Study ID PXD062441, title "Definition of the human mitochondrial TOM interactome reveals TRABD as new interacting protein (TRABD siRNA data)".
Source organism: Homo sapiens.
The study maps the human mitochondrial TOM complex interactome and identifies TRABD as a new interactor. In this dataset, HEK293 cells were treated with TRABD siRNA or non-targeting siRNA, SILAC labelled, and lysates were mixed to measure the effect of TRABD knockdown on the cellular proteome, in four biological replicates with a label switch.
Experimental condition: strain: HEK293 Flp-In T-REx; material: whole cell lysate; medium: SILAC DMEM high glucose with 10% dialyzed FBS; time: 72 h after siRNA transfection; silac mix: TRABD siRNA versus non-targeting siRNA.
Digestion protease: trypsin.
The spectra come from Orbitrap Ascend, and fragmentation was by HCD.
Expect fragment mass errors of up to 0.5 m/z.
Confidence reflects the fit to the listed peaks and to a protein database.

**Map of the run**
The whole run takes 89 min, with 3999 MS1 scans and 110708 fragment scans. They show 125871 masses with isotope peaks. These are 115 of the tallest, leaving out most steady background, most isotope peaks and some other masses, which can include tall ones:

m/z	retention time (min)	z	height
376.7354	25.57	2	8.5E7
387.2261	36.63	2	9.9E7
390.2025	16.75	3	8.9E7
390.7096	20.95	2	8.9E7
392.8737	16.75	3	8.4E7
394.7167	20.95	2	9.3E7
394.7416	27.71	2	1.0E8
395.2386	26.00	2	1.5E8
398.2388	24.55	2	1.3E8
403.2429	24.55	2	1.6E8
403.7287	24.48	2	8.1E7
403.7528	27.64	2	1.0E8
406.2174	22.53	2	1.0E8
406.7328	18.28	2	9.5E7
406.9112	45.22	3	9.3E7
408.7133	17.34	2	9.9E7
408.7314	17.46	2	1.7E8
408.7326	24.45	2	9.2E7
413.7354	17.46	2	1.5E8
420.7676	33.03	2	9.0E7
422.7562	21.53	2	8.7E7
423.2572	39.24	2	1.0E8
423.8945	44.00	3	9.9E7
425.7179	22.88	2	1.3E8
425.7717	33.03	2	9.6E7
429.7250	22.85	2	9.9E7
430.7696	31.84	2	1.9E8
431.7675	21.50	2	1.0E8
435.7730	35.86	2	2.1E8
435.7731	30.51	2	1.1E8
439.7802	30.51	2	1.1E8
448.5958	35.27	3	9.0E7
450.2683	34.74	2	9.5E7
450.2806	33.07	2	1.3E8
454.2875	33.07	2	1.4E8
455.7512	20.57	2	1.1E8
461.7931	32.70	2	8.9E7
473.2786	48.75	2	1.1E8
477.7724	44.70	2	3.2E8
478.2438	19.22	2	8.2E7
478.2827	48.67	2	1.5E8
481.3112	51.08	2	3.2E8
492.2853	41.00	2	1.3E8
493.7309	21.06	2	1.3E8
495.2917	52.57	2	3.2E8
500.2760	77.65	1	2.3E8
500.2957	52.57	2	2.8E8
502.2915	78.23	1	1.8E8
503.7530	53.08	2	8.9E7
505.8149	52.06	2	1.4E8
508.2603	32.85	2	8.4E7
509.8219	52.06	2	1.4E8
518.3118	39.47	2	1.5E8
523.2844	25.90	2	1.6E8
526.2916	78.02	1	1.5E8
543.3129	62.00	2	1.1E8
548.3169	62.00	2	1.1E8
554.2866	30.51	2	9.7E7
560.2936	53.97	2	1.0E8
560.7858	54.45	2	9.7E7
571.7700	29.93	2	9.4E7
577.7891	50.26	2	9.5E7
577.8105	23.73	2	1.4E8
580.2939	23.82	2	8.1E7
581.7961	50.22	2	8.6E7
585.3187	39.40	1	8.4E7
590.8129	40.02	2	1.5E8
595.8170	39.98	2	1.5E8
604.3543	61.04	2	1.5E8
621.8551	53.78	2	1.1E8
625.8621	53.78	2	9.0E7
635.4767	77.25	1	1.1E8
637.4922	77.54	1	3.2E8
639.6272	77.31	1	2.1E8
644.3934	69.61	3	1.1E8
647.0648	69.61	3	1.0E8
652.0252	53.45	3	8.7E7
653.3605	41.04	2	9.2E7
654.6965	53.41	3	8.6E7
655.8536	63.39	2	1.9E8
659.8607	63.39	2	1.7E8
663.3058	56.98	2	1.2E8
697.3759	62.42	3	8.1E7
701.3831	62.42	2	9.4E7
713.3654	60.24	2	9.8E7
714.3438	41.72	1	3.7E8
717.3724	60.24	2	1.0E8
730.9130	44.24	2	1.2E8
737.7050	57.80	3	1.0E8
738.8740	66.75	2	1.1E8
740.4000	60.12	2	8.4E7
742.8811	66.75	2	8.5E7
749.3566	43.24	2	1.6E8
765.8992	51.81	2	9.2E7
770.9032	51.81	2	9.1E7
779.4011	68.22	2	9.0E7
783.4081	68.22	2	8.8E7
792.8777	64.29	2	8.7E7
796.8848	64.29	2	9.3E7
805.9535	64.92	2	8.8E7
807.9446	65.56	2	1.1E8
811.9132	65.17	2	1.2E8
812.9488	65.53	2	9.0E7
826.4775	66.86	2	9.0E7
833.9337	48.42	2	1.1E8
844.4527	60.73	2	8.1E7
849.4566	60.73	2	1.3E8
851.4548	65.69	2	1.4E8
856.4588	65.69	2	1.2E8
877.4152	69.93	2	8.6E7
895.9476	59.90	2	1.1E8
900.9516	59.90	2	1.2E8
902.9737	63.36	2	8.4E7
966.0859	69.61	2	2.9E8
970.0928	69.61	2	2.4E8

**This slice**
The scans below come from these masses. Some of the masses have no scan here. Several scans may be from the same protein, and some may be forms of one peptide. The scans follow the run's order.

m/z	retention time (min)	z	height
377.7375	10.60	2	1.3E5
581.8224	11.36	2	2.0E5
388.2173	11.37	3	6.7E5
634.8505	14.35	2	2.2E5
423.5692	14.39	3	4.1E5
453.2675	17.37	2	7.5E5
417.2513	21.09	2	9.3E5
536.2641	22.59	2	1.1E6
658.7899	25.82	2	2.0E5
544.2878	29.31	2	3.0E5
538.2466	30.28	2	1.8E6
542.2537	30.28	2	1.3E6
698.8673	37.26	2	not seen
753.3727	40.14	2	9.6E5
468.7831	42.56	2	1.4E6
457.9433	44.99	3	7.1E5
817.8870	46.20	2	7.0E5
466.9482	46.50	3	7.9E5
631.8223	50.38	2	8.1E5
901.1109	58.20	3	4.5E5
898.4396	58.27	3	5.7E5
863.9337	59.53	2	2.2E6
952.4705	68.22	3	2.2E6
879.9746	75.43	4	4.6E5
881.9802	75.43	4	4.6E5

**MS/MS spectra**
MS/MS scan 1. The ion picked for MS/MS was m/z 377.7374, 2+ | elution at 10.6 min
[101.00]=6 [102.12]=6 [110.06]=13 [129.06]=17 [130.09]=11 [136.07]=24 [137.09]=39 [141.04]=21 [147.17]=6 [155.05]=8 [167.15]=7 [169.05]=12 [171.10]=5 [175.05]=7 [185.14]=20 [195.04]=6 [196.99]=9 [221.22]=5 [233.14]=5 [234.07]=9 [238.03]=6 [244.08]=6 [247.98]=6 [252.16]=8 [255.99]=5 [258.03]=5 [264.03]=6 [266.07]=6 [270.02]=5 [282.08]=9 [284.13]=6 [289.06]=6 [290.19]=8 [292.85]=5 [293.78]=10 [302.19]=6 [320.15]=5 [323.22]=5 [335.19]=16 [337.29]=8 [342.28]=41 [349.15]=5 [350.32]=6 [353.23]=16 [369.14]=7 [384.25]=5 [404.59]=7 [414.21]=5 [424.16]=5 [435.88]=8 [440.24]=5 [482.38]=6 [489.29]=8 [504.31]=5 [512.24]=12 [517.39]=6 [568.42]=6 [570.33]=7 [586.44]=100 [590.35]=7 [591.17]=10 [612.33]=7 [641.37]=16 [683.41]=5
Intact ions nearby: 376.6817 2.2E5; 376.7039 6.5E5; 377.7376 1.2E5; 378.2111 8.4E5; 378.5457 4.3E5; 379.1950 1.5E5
Peptide candidates:
  APPK(+8.01)PAR(+10.01) | 99%
Fragment matches: 141.04 = a2, 167.15 = y1-H2O, 169.05 = b2, 185.14 = y1, 266.07 = b3, 293.78 = y5^2+, 335.19 = y3-H2O, 342.28 = y6^2+, 353.23 = y3, 384.25 = b4-H2O, 482.38 = b5-NH3, 489.29 = y4, 570.33 = b6, 586.44 = y5, 683.41 = y6

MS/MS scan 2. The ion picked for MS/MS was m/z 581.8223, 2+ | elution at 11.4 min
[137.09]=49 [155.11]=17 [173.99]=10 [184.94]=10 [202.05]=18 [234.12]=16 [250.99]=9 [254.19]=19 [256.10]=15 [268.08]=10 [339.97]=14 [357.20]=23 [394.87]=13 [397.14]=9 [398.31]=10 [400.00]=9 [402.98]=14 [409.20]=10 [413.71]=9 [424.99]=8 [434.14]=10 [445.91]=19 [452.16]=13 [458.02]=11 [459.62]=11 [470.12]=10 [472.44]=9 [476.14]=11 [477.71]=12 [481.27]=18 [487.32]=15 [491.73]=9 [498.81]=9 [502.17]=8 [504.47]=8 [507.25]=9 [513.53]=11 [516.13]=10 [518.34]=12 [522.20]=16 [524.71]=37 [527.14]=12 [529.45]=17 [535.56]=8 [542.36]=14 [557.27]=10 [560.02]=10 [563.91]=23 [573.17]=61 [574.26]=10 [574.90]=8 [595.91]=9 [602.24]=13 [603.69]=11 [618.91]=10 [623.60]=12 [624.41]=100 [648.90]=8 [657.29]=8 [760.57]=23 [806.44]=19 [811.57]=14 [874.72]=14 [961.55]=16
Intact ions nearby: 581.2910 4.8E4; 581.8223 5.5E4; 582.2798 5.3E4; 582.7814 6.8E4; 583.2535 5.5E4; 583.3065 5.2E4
Peptide candidates:
  NSSNK(+8.01)PAVTTK(+8.01) | 99%
Fragment matches: 137.09 = y1-H2O, 155.11 = y1, 173.99 = a2, 202.05 = b2, 256.10 = y2, 357.20 = y3, 481.27 = y9^2+, 522.20 = b5-NH3, 524.71 = y10^2+, 573.17 = p-H2O^2+, 624.41 = y6, 760.57 = y7, 806.44 = b8, 961.55 = y9

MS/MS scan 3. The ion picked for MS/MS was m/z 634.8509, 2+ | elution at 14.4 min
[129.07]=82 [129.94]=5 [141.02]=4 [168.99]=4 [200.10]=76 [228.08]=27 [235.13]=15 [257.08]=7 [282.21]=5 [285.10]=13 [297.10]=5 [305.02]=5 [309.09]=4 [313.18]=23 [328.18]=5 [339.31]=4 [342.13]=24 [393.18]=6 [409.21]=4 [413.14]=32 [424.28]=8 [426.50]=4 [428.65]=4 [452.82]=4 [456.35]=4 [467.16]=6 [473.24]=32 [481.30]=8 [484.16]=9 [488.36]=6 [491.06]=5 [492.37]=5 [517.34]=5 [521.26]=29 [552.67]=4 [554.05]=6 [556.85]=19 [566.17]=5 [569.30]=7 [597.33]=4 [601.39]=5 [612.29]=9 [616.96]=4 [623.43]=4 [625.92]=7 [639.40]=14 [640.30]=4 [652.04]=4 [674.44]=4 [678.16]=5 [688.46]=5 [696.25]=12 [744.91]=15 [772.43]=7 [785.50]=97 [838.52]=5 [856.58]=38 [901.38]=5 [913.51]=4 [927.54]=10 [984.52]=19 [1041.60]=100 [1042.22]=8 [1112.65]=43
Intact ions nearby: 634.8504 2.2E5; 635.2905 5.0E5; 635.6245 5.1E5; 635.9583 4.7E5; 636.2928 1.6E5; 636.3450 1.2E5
Peptide candidates:
  (+57.02)-VAGGAAPSKPASAK | 85%
Fragment matches: 129.07 = a1, 200.10 = a2, 228.08 = b2, 257.08 = a3, 285.10 = b3, 305.02 = y3, 342.13 = b4, 393.18 = y8^2+, 413.14 = b5, 473.24 = y5, 484.16 = b6, 521.26 = y12^2+, 556.85 = y13^2+, 601.39 = y6, 625.92 = p-H2O^2+, 688.46 = y7, 785.50 = y8, 838.52 = y9-H2O, 856.58 = y9, 927.54 = y10, 984.52 = y11, 1041.60 = y12, 1112.65 = y13

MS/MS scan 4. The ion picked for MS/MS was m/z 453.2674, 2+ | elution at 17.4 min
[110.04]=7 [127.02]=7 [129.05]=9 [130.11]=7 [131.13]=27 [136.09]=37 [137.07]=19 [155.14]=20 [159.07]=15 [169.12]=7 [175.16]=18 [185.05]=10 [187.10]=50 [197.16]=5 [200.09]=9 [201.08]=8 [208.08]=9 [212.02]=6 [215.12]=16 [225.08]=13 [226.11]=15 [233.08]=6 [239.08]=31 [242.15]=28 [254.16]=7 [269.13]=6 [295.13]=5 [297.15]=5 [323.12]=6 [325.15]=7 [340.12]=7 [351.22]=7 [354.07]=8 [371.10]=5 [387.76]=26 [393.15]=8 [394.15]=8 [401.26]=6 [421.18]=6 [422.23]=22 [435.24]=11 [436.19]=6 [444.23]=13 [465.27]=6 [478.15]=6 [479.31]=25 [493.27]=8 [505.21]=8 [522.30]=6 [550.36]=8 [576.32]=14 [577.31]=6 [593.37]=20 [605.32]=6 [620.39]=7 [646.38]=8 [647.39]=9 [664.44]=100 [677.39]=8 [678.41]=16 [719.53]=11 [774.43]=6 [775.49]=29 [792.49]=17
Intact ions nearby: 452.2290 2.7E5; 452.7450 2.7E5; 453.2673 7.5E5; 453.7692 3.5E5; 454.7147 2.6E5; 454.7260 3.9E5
Peptide candidates:
  LQANGPVAK(+8.01) | 99%
Fragment matches: 155.14 = y1, 208.08 = y2-H2O, 225.08 = b2-NH3, 226.11 = y2, 242.15 = b2, 295.13 = b3-H2O, 297.15 = y6^2+, 325.15 = y3, 422.23 = y4, 444.23 = p-H2O^2+, 479.31 = y5, 576.32 = y6-NH3, 577.31 = y6-NH3 13C, 593.37 = y6, 646.38 = y7-H2O, 647.39 = y7-NH3, 664.44 = y7, 774.43 = y8-H2O, 792.49 = y8

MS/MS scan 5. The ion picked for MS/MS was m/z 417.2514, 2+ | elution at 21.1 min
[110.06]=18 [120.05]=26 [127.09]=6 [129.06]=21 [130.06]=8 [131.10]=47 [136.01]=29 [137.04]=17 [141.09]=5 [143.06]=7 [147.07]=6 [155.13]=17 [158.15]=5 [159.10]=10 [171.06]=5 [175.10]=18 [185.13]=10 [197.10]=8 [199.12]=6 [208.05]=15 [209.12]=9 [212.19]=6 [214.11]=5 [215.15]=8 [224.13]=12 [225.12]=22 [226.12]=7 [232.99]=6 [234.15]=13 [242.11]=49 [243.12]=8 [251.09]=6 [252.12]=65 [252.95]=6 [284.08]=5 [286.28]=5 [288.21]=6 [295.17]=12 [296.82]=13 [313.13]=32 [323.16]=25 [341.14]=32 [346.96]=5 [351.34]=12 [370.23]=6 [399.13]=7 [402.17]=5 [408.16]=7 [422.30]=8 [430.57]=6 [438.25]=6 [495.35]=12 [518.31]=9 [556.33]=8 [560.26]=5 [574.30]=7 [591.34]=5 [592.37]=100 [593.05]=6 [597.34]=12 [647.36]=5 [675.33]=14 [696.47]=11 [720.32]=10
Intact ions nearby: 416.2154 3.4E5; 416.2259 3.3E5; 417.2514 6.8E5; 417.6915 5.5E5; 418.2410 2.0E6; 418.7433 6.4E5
Peptide candidates:
  LQPGSVPK(+8.01) | 99%
Fragment matches: 155.13 = y1, 214.11 = a2, 224.13 = b2-H2O, 225.12 = b2-NH3, 234.15 = y2-H2O, 242.11 = b2, 252.12 = y2, 296.82 = y6^2+, 351.34 = y3, 438.25 = y4, 495.35 = y5, 574.30 = y6-H2O, 592.37 = y6, 720.32 = y7

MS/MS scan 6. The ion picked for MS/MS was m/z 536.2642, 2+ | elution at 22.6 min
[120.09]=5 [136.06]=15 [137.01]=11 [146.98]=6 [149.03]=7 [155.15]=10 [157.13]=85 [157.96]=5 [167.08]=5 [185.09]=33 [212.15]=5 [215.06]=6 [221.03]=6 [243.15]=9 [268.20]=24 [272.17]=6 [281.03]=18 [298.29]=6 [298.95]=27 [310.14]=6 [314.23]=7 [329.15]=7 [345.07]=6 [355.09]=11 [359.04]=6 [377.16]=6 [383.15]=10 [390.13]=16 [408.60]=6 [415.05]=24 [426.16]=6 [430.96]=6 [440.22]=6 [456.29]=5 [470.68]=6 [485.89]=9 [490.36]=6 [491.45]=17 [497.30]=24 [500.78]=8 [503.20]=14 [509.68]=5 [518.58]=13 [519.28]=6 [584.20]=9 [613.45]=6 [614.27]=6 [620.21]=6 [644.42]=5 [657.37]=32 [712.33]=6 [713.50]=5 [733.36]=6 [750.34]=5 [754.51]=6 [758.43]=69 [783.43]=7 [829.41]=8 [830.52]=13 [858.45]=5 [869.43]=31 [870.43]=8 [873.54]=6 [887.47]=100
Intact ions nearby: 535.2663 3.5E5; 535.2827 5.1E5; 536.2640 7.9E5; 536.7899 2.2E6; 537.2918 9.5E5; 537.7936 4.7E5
Peptide candidates:
  ALETC(+57.02)GGDLK(+8.01) | 99%
Fragment matches: 155.15 = y1, 157.13 = a2, 167.08 = b2-H2O, 185.09 = b2, 268.20 = y2, 314.23 = b3, 383.15 = y3, 415.05 = b4, 440.22 = y4, 497.30 = y5, 500.78 = y9^2+, 614.27 = b6-H2O, 657.37 = y6, 758.43 = y7, 887.47 = y8

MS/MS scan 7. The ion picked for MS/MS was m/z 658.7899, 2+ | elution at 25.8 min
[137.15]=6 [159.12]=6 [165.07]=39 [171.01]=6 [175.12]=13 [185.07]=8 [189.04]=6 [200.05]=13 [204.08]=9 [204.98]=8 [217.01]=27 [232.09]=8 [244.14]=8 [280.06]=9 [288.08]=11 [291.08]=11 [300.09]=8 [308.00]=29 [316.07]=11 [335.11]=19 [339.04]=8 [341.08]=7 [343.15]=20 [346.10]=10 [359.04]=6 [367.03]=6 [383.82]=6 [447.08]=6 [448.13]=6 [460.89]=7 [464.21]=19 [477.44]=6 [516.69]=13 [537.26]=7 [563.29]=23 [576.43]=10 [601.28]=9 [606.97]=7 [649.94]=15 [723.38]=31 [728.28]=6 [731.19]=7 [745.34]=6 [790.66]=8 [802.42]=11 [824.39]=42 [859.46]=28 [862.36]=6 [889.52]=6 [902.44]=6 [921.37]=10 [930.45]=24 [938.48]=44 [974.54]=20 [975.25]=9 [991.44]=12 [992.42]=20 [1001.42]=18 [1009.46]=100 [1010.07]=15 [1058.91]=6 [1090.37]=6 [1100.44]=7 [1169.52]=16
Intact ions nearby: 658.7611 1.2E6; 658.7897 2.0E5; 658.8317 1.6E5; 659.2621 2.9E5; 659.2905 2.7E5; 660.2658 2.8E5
Peptide candidates:
  SEVAAGGGSWDDR(+10.01) | 99%
Fragment matches: 159.12 = Imm-W, 185.07 = y1, 189.04 = a2, 217.01 = b2, 288.08 = a3, 300.09 = y2, 316.07 = b3, 601.28 = y4, 649.94 = p-H2O^2+, 728.28 = y6-NH3, 745.34 = y6, 802.42 = y7, 859.46 = y8, 902.44 = b10, 930.45 = y9, 1001.42 = y10, 1100.44 = y11

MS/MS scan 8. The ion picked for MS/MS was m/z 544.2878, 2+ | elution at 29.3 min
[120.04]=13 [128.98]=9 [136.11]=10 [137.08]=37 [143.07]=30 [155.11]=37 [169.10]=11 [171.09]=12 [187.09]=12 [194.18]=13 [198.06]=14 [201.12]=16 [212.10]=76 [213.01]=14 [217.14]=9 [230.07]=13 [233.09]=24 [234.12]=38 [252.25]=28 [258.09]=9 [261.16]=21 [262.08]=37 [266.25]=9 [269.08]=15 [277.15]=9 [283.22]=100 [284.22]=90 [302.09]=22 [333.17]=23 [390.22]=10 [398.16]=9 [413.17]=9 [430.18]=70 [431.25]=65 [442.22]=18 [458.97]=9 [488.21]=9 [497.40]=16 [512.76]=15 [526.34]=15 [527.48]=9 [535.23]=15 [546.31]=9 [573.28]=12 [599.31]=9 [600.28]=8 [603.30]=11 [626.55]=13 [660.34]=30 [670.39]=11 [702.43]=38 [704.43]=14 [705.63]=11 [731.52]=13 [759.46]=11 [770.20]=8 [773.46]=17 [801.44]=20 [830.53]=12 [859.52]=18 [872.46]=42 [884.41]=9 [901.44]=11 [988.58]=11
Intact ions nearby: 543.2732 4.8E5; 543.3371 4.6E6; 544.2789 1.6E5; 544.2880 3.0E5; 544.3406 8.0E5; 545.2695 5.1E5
Peptide candidates:
  VSQLYMNPK(+8.01) | 90%
Fragment matches: 136.11 = Imm-Y, 137.08 = y1-H2O, 155.11 = y1, 169.10 = b2-H2O, 187.09 = b2, 234.12 = y2-H2O, 252.25 = y2, 497.40 = y4, 535.23 = p-H2O^2+, 573.28 = b5-H2O, 660.34 = y5, 704.43 = b6-H2O, 773.46 = y6, 901.44 = y7, 988.58 = y8

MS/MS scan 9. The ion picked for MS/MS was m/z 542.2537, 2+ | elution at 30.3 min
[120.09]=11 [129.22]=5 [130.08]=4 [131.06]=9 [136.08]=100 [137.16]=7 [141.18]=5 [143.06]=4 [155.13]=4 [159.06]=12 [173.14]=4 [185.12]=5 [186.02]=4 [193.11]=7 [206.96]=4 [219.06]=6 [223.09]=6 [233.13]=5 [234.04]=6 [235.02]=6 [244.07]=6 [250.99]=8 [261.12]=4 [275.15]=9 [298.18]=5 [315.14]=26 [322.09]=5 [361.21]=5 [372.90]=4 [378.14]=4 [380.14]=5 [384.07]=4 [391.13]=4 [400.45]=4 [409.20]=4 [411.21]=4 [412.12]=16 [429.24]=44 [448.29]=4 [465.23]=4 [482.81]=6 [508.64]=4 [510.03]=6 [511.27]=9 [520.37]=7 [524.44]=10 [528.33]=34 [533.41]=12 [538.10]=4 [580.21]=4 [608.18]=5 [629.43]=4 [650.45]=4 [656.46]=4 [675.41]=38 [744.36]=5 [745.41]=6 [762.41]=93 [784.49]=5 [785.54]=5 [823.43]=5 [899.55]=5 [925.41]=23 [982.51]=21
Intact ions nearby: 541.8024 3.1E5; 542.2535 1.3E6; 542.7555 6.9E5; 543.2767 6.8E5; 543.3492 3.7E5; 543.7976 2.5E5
Peptide candidates:
  TGYSFVNC(+57.02)K(+8.01) | 99%
Fragment matches: 120.09 = Imm-F, 131.06 = a2, 136.08 = Imm-Y, 141.18 = b2-H2O, 155.13 = y1, 159.06 = b2, 298.18 = y2-NH3, 315.14 = y2, 322.09 = b3, 391.13 = b4-H2O, 409.20 = b4, 411.21 = y3-H2O, 412.12 = y3-NH3, 429.24 = y3, 511.27 = y4-NH3, 528.33 = y4, 533.41 = p-H2O^2+, 675.41 = y5, 744.36 = y6-H2O, 745.41 = y6-NH3, 762.41 = y6, 925.41 = y7, 982.51 = y8

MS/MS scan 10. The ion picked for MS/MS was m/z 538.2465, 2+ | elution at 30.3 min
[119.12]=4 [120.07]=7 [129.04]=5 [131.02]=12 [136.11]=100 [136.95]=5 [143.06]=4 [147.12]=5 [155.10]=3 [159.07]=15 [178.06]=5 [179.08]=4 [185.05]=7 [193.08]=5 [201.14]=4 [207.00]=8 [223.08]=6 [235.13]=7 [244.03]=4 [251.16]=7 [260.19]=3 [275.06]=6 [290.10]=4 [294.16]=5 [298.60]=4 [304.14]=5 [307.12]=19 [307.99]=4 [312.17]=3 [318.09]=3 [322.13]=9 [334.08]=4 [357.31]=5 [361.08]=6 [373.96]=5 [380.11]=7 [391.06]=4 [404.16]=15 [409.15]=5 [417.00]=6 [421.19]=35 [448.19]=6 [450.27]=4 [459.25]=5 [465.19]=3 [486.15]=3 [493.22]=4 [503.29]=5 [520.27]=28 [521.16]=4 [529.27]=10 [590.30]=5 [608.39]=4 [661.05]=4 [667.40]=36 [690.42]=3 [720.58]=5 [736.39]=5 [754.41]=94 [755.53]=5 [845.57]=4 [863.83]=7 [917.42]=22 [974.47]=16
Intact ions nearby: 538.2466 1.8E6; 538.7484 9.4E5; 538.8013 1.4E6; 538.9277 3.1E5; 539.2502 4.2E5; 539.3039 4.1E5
Relative to scan 9, this peptide measures about 8.01 Da lighter. Shared peaks include scan 9's b2, b3 and b4. Shifted by that mass: that scan's y1 to 147.12, y2 to 307.12, y3 to 421.19, y4 to 520.27, y5 to 667.40.
Peptide candidates:
  TGYSFVNC(+57.02)K | 99%
Fragment matches: 120.07 = Imm-F, 131.02 = a2, 136.11 = Imm-Y, 147.12 = y1, 159.07 = b2, 290.10 = y2-NH3, 294.16 = a3, 304.14 = b3-H2O, 307.12 = y2, 322.13 = b3, 404.16 = y3-NH3, 409.15 = b4, 421.19 = y3, 459.25 = y7^2+, 503.29 = y4-NH3, 520.27 = y4, 521.16 = y4 13C, 529.27 = p-H2O^2+, 667.40 = y5, 736.39 = y6-H2O, 754.41 = y6, 755.53 = y6 13C, 917.42 = y7, 974.47 = y8

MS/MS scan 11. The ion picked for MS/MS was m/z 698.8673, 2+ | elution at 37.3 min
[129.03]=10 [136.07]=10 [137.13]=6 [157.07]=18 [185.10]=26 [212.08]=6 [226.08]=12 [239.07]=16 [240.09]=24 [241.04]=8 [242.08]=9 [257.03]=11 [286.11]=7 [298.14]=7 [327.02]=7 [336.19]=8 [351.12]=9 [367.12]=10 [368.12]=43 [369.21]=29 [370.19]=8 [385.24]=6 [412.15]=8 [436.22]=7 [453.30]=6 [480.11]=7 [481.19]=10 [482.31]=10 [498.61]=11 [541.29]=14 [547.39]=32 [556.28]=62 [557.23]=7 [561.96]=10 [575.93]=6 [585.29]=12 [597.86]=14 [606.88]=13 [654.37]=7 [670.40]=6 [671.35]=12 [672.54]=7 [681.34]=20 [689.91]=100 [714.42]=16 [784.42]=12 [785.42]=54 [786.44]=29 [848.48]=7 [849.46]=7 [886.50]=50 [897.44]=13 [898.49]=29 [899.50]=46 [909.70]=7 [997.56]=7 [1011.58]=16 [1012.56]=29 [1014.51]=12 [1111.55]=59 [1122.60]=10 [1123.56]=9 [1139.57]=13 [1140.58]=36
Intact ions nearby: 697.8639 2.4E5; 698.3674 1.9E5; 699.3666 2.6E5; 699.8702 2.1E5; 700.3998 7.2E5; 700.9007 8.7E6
Peptide candidates:
  ALTPQTAETDAIR(+10.01) | 99%
Fragment matches: 157.07 = a2, 185.10 = y1 or b2, 286.11 = b3, 298.14 = y2, 369.21 = y3, 370.19 = y3 13C, 547.39 = y10-H2O^2+, 556.28 = y10^2+, 585.29 = y5, 606.88 = y11^2+, 654.37 = y12-H2O^2+, 689.91 = p-H2O^2+, 714.42 = y6, 784.42 = a8, 785.42 = y7, 786.44 = y7 13C, 886.50 = y8, 997.56 = y9-NH3, 1014.51 = y9, 1111.55 = y10

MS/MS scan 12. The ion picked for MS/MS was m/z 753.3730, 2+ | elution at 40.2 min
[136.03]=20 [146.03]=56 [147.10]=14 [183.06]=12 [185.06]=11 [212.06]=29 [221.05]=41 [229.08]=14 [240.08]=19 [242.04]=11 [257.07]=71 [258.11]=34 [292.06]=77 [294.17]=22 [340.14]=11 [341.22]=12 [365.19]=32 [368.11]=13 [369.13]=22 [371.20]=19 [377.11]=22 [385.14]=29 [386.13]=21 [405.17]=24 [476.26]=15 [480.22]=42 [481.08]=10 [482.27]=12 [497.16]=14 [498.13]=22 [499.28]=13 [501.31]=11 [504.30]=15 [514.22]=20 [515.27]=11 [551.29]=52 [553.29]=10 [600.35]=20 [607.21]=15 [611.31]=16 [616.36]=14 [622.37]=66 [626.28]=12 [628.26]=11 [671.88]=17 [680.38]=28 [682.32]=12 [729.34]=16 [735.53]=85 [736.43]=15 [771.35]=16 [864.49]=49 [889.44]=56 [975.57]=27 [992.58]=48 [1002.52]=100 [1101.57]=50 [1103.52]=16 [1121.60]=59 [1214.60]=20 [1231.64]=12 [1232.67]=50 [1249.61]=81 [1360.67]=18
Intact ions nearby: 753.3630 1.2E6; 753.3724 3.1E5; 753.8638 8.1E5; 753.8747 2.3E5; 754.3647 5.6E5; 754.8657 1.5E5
Peptide candidates:
  YGALVIC(+57.02)ETSEQK(+8.01) | 99%
Fragment matches: 221.05 = b2, 292.06 = b3, 365.19 = y6^2+, 377.11 = a4, 405.17 = b4, 476.26 = a5, 482.27 = y4-NH3, 504.30 = b5, 551.29 = y9^2+, 600.35 = y5, 671.88 = y12^2+, 729.34 = y6, 889.44 = y7, 1002.52 = y8, 1101.57 = y9, 1214.60 = y10

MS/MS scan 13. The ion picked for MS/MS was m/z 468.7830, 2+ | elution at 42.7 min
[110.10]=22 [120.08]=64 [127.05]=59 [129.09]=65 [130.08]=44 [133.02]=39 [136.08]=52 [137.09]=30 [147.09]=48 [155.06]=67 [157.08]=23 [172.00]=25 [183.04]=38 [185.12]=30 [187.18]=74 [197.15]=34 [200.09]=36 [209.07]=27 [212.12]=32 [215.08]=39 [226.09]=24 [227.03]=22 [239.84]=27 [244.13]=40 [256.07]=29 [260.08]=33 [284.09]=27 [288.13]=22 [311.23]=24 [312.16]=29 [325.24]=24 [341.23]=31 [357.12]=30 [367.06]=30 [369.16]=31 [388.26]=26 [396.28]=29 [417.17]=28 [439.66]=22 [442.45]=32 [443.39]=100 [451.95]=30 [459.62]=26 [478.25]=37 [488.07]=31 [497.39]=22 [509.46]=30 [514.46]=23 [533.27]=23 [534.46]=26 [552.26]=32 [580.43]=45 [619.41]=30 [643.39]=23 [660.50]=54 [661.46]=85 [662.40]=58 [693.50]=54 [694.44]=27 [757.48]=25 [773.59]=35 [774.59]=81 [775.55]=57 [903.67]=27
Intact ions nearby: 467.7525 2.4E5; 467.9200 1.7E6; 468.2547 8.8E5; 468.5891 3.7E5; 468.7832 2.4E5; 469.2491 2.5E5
Peptide candidates:
  DQLALAIGK(+8.01) | 90%
Fragment matches: 155.06 = y1, 212.12 = y2, 226.09 = b2-H2O, 244.13 = b2, 325.24 = y3, 357.12 = b3, 396.28 = y4, 459.62 = p-H2O^2+, 509.46 = y5, 580.43 = y6, 693.50 = y7, 694.44 = y7 13C

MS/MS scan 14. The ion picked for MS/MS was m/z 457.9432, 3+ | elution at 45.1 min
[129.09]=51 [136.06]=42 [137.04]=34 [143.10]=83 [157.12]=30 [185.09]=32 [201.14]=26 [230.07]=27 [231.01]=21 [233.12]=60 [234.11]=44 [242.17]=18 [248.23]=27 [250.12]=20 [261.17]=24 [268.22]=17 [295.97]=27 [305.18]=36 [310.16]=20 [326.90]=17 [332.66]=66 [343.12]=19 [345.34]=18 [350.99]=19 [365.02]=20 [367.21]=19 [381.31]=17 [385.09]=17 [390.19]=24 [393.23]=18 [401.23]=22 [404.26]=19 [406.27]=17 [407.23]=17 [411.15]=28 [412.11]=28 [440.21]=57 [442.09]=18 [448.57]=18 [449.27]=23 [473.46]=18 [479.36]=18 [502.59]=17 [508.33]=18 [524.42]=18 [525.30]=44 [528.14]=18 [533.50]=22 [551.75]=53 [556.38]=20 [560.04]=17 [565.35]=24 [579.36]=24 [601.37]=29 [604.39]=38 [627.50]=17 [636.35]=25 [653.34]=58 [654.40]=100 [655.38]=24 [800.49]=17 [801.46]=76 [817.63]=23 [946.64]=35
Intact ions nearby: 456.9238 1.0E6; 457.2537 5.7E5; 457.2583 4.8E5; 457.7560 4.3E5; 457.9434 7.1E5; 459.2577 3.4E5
Peptide candidates:
  GIVGVENVAELK(+8.01)K(+8.01) | 99%
Fragment matches: 143.10 = a2, 242.17 = a3, 385.09 = b8^2+, 404.26 = y3, 533.50 = y4, 551.75 = y10^2+, 601.37 = y11^2+, 604.39 = y5, 817.63 = y7, 946.64 = y8

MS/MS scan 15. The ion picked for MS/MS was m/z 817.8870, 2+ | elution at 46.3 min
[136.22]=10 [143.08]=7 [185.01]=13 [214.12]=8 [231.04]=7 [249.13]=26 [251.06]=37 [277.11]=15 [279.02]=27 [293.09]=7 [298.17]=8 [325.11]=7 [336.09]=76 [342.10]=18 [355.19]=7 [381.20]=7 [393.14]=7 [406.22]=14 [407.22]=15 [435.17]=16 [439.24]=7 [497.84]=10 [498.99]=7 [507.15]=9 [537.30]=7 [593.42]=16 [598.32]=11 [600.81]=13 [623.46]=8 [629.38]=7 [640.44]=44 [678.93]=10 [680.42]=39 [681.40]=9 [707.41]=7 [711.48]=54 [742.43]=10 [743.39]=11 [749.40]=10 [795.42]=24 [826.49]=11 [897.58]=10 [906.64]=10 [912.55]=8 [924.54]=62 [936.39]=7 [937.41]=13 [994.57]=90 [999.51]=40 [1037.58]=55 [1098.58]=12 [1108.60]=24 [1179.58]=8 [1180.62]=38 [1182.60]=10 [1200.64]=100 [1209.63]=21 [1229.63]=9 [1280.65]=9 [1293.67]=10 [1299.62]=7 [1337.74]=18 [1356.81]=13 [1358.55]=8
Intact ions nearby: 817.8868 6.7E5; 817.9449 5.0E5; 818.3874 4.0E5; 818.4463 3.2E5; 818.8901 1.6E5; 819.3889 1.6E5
Peptide candidates:
  DYGVYLEDSGHTLR(+10.01) | 99%
Fragment matches: 136.22 = Imm-Y, 185.01 = y1, 251.06 = a2, 279.02 = b2, 298.17 = y2, 336.09 = b3, 381.20 = y3-H2O, 407.22 = a4, 435.17 = b4, 593.42 = y5, 598.32 = b5, 600.81 = y10^2+, 678.93 = y12^2+, 680.42 = y6, 681.40 = y6 13C, 711.48 = b6, 795.42 = y7, 924.54 = y8, 937.41 = b8-H2O, 1037.58 = y9, 1182.60 = y10-H2O, 1200.64 = y10, 1299.62 = y11, 1337.74 = b12, 1356.81 = y12

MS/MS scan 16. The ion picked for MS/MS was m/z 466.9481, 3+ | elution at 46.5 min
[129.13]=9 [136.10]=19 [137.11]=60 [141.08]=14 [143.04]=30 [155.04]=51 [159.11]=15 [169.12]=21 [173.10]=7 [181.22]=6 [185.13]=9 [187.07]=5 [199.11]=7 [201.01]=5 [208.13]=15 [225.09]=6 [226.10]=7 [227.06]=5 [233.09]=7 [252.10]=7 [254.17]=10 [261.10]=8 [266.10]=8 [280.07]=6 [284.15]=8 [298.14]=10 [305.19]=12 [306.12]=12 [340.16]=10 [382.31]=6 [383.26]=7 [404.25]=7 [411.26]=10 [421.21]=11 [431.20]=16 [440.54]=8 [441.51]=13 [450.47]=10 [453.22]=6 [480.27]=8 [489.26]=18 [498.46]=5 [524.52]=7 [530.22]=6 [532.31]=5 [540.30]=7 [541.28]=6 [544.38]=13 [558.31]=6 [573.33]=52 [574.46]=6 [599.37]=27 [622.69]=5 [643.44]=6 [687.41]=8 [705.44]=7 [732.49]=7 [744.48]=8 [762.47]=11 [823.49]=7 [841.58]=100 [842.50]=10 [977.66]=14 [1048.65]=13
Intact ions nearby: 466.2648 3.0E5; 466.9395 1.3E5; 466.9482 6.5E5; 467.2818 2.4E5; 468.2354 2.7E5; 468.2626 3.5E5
Peptide candidates:
  GPVPAK(+8.01)PTVLFEK(+8.01) | 99%
Fragment matches: 137.11 = y1-H2O or b2-H2O, 155.04 = y1 or b2, 226.10 = a3, 254.17 = b3, 266.10 = y2-H2O, 284.15 = y2, 404.25 = b5-H2O, 421.21 = y7^2+, 431.20 = y3, 480.27 = y8-H2O^2+, 489.26 = y8^2+, 544.38 = y4, 573.33 = y10^2+, 643.44 = y5, 744.48 = y6, 823.49 = y7-H2O, 841.58 = y7, 842.50 = y7 13C, 977.66 = y8, 1048.65 = y9

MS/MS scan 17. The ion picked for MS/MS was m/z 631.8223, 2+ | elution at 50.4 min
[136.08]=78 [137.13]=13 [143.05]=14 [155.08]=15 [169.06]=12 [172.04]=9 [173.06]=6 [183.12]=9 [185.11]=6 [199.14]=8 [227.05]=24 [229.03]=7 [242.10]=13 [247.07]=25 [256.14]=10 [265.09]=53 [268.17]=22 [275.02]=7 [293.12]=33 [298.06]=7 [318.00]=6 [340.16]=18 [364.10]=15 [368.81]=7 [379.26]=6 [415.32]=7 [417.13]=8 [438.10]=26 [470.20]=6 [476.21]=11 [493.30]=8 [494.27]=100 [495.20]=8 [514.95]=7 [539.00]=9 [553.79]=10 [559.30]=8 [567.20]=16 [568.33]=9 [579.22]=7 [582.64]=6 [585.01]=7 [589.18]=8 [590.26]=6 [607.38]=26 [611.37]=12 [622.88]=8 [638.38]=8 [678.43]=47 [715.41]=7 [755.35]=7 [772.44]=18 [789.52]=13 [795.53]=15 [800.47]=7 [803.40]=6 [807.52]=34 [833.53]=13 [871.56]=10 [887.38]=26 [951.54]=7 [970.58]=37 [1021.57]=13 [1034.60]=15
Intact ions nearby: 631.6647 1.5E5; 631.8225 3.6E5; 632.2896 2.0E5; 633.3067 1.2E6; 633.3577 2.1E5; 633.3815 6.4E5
Peptide candidates:
  EYYEALPELK(+8.01) | 99%
Fragment matches: 136.08 = Imm-Y, 155.08 = y1, 265.09 = a2, 268.17 = y2, 275.02 = b2-H2O, 293.12 = b2, 379.26 = y3-H2O, 438.10 = b3-H2O, 476.21 = y4-H2O, 494.27 = y4, 495.20 = y4 13C, 567.20 = b4-H2O, 607.38 = y5, 622.88 = p-H2O^2+, 638.38 = b5-H2O, 678.43 = y6, 807.52 = y7, 970.58 = y8

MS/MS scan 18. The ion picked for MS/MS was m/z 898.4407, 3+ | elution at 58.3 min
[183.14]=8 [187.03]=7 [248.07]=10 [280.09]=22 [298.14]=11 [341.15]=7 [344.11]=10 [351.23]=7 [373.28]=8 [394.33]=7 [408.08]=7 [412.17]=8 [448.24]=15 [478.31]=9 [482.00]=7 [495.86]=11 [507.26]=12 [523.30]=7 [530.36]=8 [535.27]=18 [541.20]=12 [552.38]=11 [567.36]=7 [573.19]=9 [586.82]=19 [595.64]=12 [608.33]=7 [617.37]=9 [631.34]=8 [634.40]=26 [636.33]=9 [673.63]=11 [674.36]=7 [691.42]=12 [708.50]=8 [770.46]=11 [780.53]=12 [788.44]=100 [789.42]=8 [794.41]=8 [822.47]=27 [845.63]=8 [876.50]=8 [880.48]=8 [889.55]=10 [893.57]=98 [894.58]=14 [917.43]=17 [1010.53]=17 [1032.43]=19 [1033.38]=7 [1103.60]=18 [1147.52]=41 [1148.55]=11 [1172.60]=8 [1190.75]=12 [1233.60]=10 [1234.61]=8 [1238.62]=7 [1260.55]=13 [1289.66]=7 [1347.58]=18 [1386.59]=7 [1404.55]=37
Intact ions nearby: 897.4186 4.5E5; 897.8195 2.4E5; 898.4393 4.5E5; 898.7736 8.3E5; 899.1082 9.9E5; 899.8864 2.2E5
Peptide candidates:
  LGQHVVGMAPLSVGSLDDEPGGEAETK | 99%
Fragment matches: 248.07 = y2, 448.24 = y4, 495.86 = b10^2+, 535.27 = b5, 552.38 = b11^2+, 617.37 = b6-NH3 or y6-NH3, 634.40 = b6 or y6, 636.33 = b13-H2O^2+, 691.42 = b7 or y7, 708.50 = b15-H2O^2+, 770.46 = y8-H2O, 788.44 = y8, 789.42 = y8 13C, 822.47 = b8, 876.50 = b9-NH3, 893.57 = b9, 894.58 = b9 13C, 917.43 = y9, 1032.43 = y10, 1033.38 = y10 13C, 1103.60 = b11, 1147.52 = y11, 1148.55 = y11 13C, 1172.60 = b12-H2O, 1190.75 = b12, 1260.55 = y12, 1289.66 = b13, 1347.58 = y13, 1386.59 = y14-H2O, 1404.55 = y14

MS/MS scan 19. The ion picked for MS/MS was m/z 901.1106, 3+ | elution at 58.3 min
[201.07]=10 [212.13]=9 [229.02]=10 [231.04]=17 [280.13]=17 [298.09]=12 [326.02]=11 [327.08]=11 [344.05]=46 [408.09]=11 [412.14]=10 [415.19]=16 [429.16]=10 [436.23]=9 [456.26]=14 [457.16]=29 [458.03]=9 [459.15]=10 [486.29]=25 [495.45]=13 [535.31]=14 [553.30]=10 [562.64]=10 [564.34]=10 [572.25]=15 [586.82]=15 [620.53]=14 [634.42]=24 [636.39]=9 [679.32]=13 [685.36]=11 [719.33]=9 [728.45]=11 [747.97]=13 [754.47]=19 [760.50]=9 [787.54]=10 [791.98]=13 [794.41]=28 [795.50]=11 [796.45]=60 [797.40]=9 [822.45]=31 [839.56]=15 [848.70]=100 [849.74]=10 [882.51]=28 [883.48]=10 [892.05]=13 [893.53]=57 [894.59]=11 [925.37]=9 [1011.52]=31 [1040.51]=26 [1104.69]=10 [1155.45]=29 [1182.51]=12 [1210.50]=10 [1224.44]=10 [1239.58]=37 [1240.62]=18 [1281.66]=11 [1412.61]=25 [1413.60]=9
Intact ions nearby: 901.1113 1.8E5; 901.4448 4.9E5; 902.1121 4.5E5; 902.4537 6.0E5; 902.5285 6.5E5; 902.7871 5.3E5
Compared with scan 18, the neutral mass is about 8.01 Da heavier. Recurring here: that scan's b5, b8 and b9. Moved by the same mass: scan 18's y4 to 456.26, y8 to 796.45, y9 to 925.37, y10 to 1040.51, y11 to 1155.45.
Peptide candidates:
  LGQHVVGMAPLSVGSLDDEPGGEAETK(+8.01) | 90%
Fragment matches: 436.23 = b4, 456.26 = y4, 535.31 = b5, 634.42 = b6, 636.39 = b13-H2O^2+, 796.45 = y8, 797.40 = y8 13C, 822.45 = b8, 893.53 = b9, 894.59 = b9 13C, 925.37 = y9, 1040.51 = y10, 1155.45 = y11, 1412.61 = y14, 1413.60 = y14 13C

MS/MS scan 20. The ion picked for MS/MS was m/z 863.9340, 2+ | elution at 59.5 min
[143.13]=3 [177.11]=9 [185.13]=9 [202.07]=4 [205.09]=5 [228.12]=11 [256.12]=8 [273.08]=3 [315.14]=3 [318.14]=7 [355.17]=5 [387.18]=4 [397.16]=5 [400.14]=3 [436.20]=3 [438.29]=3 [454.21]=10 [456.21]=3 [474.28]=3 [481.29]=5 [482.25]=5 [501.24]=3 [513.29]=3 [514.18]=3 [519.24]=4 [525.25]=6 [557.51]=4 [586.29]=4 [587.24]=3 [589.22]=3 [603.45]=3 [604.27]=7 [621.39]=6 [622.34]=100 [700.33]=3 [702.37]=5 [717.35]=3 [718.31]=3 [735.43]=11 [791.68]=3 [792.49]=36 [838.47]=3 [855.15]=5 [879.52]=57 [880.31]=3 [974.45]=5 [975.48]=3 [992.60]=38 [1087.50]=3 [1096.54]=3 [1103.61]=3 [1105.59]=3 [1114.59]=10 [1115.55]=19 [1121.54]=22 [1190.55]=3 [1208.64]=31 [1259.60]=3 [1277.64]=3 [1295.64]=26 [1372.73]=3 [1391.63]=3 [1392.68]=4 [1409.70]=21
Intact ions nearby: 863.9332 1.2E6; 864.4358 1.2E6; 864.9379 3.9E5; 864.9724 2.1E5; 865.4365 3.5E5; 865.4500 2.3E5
Peptide candidates:
  GFLNSSELSGLPAGPDR(+10.01) | 99%
Fragment matches: 177.11 = a2, 185.13 = y1, 205.09 = b2, 318.14 = b3, 397.16 = y3, 436.20 = y4-H2O, 454.21 = y4, 501.24 = b5-H2O, 519.24 = b5, 525.25 = y5, 589.22 = b6-NH3, 604.27 = y6-H2O, 622.34 = y6, 717.35 = b7-H2O, 735.43 = y7 or b7, 792.49 = y8, 879.52 = y9, 992.60 = y10, 1087.50 = b11-H2O, 1103.61 = y11-H2O, 1105.59 = b11, 1121.54 = y11, 1190.55 = y12-H2O, 1208.64 = y12, 1277.64 = y13-H2O, 1295.64 = y13, 1391.63 = y14-H2O, 1392.68 = y14-NH3, 1409.70 = y14

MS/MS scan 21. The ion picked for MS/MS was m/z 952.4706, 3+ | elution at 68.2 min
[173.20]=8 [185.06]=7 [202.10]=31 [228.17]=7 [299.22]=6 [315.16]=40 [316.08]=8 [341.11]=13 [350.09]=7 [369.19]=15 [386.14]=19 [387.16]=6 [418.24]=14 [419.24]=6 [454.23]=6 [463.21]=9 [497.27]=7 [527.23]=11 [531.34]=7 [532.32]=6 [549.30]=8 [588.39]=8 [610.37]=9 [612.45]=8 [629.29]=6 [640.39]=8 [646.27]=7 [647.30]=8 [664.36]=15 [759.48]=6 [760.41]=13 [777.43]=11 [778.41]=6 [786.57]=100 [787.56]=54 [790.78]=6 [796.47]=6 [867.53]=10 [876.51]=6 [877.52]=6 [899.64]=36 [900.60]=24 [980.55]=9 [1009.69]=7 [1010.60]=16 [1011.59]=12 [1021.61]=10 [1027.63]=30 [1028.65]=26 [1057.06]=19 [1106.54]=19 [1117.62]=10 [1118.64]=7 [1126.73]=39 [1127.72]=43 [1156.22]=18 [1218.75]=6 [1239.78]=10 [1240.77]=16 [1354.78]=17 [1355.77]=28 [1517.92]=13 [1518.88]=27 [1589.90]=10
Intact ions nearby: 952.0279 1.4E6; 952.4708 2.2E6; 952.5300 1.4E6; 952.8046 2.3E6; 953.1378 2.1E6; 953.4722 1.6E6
Peptide candidates:
  SINTEVVAC(+57.02)SVDSQFTHLAWINTPR(+10.01) | 98%
Fragment matches: 173.20 = a2, 185.06 = y1, 315.16 = b3, 497.27 = y4, 527.23 = b5-H2O, 531.34 = b10^2+, 610.37 = y5, 629.29 = b12-H2O^2+, 790.78 = y13^2+, 867.53 = y7, 980.55 = y8, 1021.61 = y17^2+ or b19-H2O^2+, 1057.06 = y18^2+, 1106.54 = y19^2+, 1117.62 = y9, 1118.64 = y9 13C, 1156.22 = y20^2+, 1218.75 = y10

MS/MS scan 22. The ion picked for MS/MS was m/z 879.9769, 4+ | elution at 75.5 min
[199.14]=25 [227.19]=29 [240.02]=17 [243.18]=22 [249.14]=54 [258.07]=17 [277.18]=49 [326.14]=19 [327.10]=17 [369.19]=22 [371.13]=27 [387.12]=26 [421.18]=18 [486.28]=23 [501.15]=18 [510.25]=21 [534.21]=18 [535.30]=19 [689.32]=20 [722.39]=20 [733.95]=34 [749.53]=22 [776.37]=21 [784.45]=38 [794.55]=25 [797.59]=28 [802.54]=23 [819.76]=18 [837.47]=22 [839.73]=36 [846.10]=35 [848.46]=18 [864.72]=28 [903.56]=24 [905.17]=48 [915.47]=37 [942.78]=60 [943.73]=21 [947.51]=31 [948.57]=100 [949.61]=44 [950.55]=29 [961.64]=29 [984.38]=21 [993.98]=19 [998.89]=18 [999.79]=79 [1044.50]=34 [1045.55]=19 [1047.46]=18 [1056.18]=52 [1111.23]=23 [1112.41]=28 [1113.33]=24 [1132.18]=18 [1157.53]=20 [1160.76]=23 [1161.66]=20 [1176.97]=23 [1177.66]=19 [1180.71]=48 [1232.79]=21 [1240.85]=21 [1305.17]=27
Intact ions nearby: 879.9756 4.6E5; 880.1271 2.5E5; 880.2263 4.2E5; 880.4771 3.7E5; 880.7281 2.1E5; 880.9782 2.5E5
Peptide candidates:
  LLVLAGPC(+57.02)LEETGELLLQTGGFSPHHFLQVLK | 90%
Fragment matches: 199.14 = a2, 227.19 = b2, 243.18 = y2-NH3, 326.14 = b3, 510.25 = b5, 722.39 = y19^3+, 733.95 = y13^2+, 784.45 = y14^2+, 846.10 = b16-H2O^2+, 848.46 = y15^2+, 905.17 = y16^2+, 961.64 = y17^2+, 984.38 = y26^3+, 1111.23 = y20^2+, 1177.66 = b11-H2O

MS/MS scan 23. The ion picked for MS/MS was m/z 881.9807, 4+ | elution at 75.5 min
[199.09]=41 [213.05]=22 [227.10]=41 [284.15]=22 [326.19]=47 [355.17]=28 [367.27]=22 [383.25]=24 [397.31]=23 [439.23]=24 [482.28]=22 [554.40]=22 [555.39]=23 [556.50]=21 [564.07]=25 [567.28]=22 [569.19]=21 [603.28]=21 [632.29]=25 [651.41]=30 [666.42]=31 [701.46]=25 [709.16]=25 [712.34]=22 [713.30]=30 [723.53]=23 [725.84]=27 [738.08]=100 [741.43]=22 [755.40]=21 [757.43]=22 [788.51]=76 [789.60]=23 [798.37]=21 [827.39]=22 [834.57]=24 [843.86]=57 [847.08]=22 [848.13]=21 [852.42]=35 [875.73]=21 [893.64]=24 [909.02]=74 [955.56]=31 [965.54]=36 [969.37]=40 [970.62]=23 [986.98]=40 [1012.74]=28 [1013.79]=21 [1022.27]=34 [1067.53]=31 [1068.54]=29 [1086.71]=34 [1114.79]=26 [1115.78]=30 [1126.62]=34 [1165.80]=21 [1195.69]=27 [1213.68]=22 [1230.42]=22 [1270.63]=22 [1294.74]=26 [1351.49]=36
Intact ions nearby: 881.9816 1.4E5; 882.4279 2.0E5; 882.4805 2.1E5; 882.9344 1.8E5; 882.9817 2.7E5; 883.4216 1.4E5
Relative to scan 22, the neutral mass is about 8.02 Da heavier. The peaks in common include that scan's b2 and b3. Shifted by that mass, divided by the ion's charge: that scan's y14^2+ to 788.51, y15^2+ to 852.42, y16^2+ to 909.02, y17^2+ to 965.54, y26^3+ to 986.98.
Peptide candidates:
  LLVLAGPC(+57.02)LEETGELLLQTGGFSPHHFLQVLK(+8.01) | 99%
Fragment matches: 199.09 = a2, 227.10 = b2, 326.19 = b3, 367.27 = y3, 439.23 = b4, 482.28 = a5, 564.07 = y9^2+, 567.28 = b6, 755.40 = y6, 788.51 = y14^2+, 852.42 = y15^2+, 909.02 = y16^2+, 965.54 = y17^2+, 986.98 = y26^3+, 1022.27 = y18^2+, 1067.53 = y29^3+, 1086.71 = y19^2+, 1126.62 = y9, 1165.80 = y21^2+, 1195.69 = b11 or y10-H2O, 1213.68 = y10, 1230.42 = y22^2+, 1294.74 = y23^2+, 1351.49 = y24^2+

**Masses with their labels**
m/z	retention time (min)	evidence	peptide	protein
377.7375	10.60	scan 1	APPK(+8.01)PAR(+10.01)	NOLC1
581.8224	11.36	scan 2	NSSNK(+8.01)PAVTTK(+8.01)	NOLC1
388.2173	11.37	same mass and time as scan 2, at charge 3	NSSNK(+8.01)PAVTTK(+8.01)	NOLC1
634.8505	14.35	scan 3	(+57.02)-VAGGAAPSKPASAK	NOLC1
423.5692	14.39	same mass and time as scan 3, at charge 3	(+57.02)-VAGGAAPSKPASAK	NOLC1
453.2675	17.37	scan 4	LQANGPVAK(+8.01)	NOLC1
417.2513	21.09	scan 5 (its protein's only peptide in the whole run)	LQPGSVPK(+8.01)	CNN2 (rests on one peptide)
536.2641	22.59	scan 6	ALETC(+57.02)GGDLK(+8.01)	TSFM
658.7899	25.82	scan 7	SEVAAGGGSWDDR(+10.01)	MAP1S
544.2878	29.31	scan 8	VSQLYMNPK(+8.01)	PYGL
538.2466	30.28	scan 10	TGYSFVNC(+57.02)K	TSFM
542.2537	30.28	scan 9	TGYSFVNC(+57.02)K(+8.01)	TSFM
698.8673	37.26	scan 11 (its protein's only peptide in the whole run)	ALTPQTAETDAIR(+10.01)	EIPR1 (rests on one peptide)
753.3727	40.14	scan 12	YGALVIC(+57.02)ETSEQK(+8.01)	TSFM
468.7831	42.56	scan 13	DQLALAIGK(+8.01)	TSFM
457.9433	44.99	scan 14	GIVGVENVAELK(+8.01)K(+8.01)	PYGL
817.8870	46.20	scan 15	DYGVYLEDSGHTLR(+10.01)	PRDX4
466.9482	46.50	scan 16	GPVPAK(+8.01)PTVLFEK(+8.01)	MAP1S
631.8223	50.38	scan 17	EYYEALPELK(+8.01)	PYGL
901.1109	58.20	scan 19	LGQHVVGMAPLSVGSLDDEPGGEAETK(+8.01)	TSFM
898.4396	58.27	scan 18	LGQHVVGMAPLSVGSLDDEPGGEAETK	TSFM
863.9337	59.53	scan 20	GFLNSSELSGLPAGPDR(+10.01)	TSFM
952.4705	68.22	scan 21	SINTEVVAC(+57.02)SVDSQFTHLAWINTPR(+10.01)	PRDX4
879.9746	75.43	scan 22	LLVLAGPC(+57.02)LEETGELLLQTGGFSPHHFLQVLK	MAP1S
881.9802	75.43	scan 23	LLVLAGPC(+57.02)LEETGELLLQTGGFSPHHFLQVLK(+8.01)	MAP1S

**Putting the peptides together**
- Scans 1, 2, 3 and 4: 4 peptides of Nucleolar and coiled-body phosphoprotein 1 (NOLC1, Q14978). These scans cover residues 68-76, 198-204, 386-396 and 497-510 of its 699 residues.
- Scans 6, 9, 10, 12, 13, 18, 19 and 20: 6 peptides of Elongation factor Ts, mitochondrial (TSFM, P43897). These scans cover residues 57-65, 67-76, 162-178, 184-192, 234-246 and 256-282 of its 325 residues.
- Scans 7, 16, 22 and 23: 3 peptides of Microtubule-associated protein 1S (MAP1S, Q66K74). These scans cover residues 114-145, 313-325 and 375-387 of its 1059 residues.
- Scans 8, 14 and 17: 3 peptides of Glycogen phosphorylase, liver form (PYGL, P06737). These scans cover residues 18-30, 731-740 and 788-796 of its 847 residues.
- Scans 15 and 21: 2 peptides of Peroxiredoxin-4 (PRDX4, Q13162). These scans cover residues 140-164 and 187-200 of its 271 residues.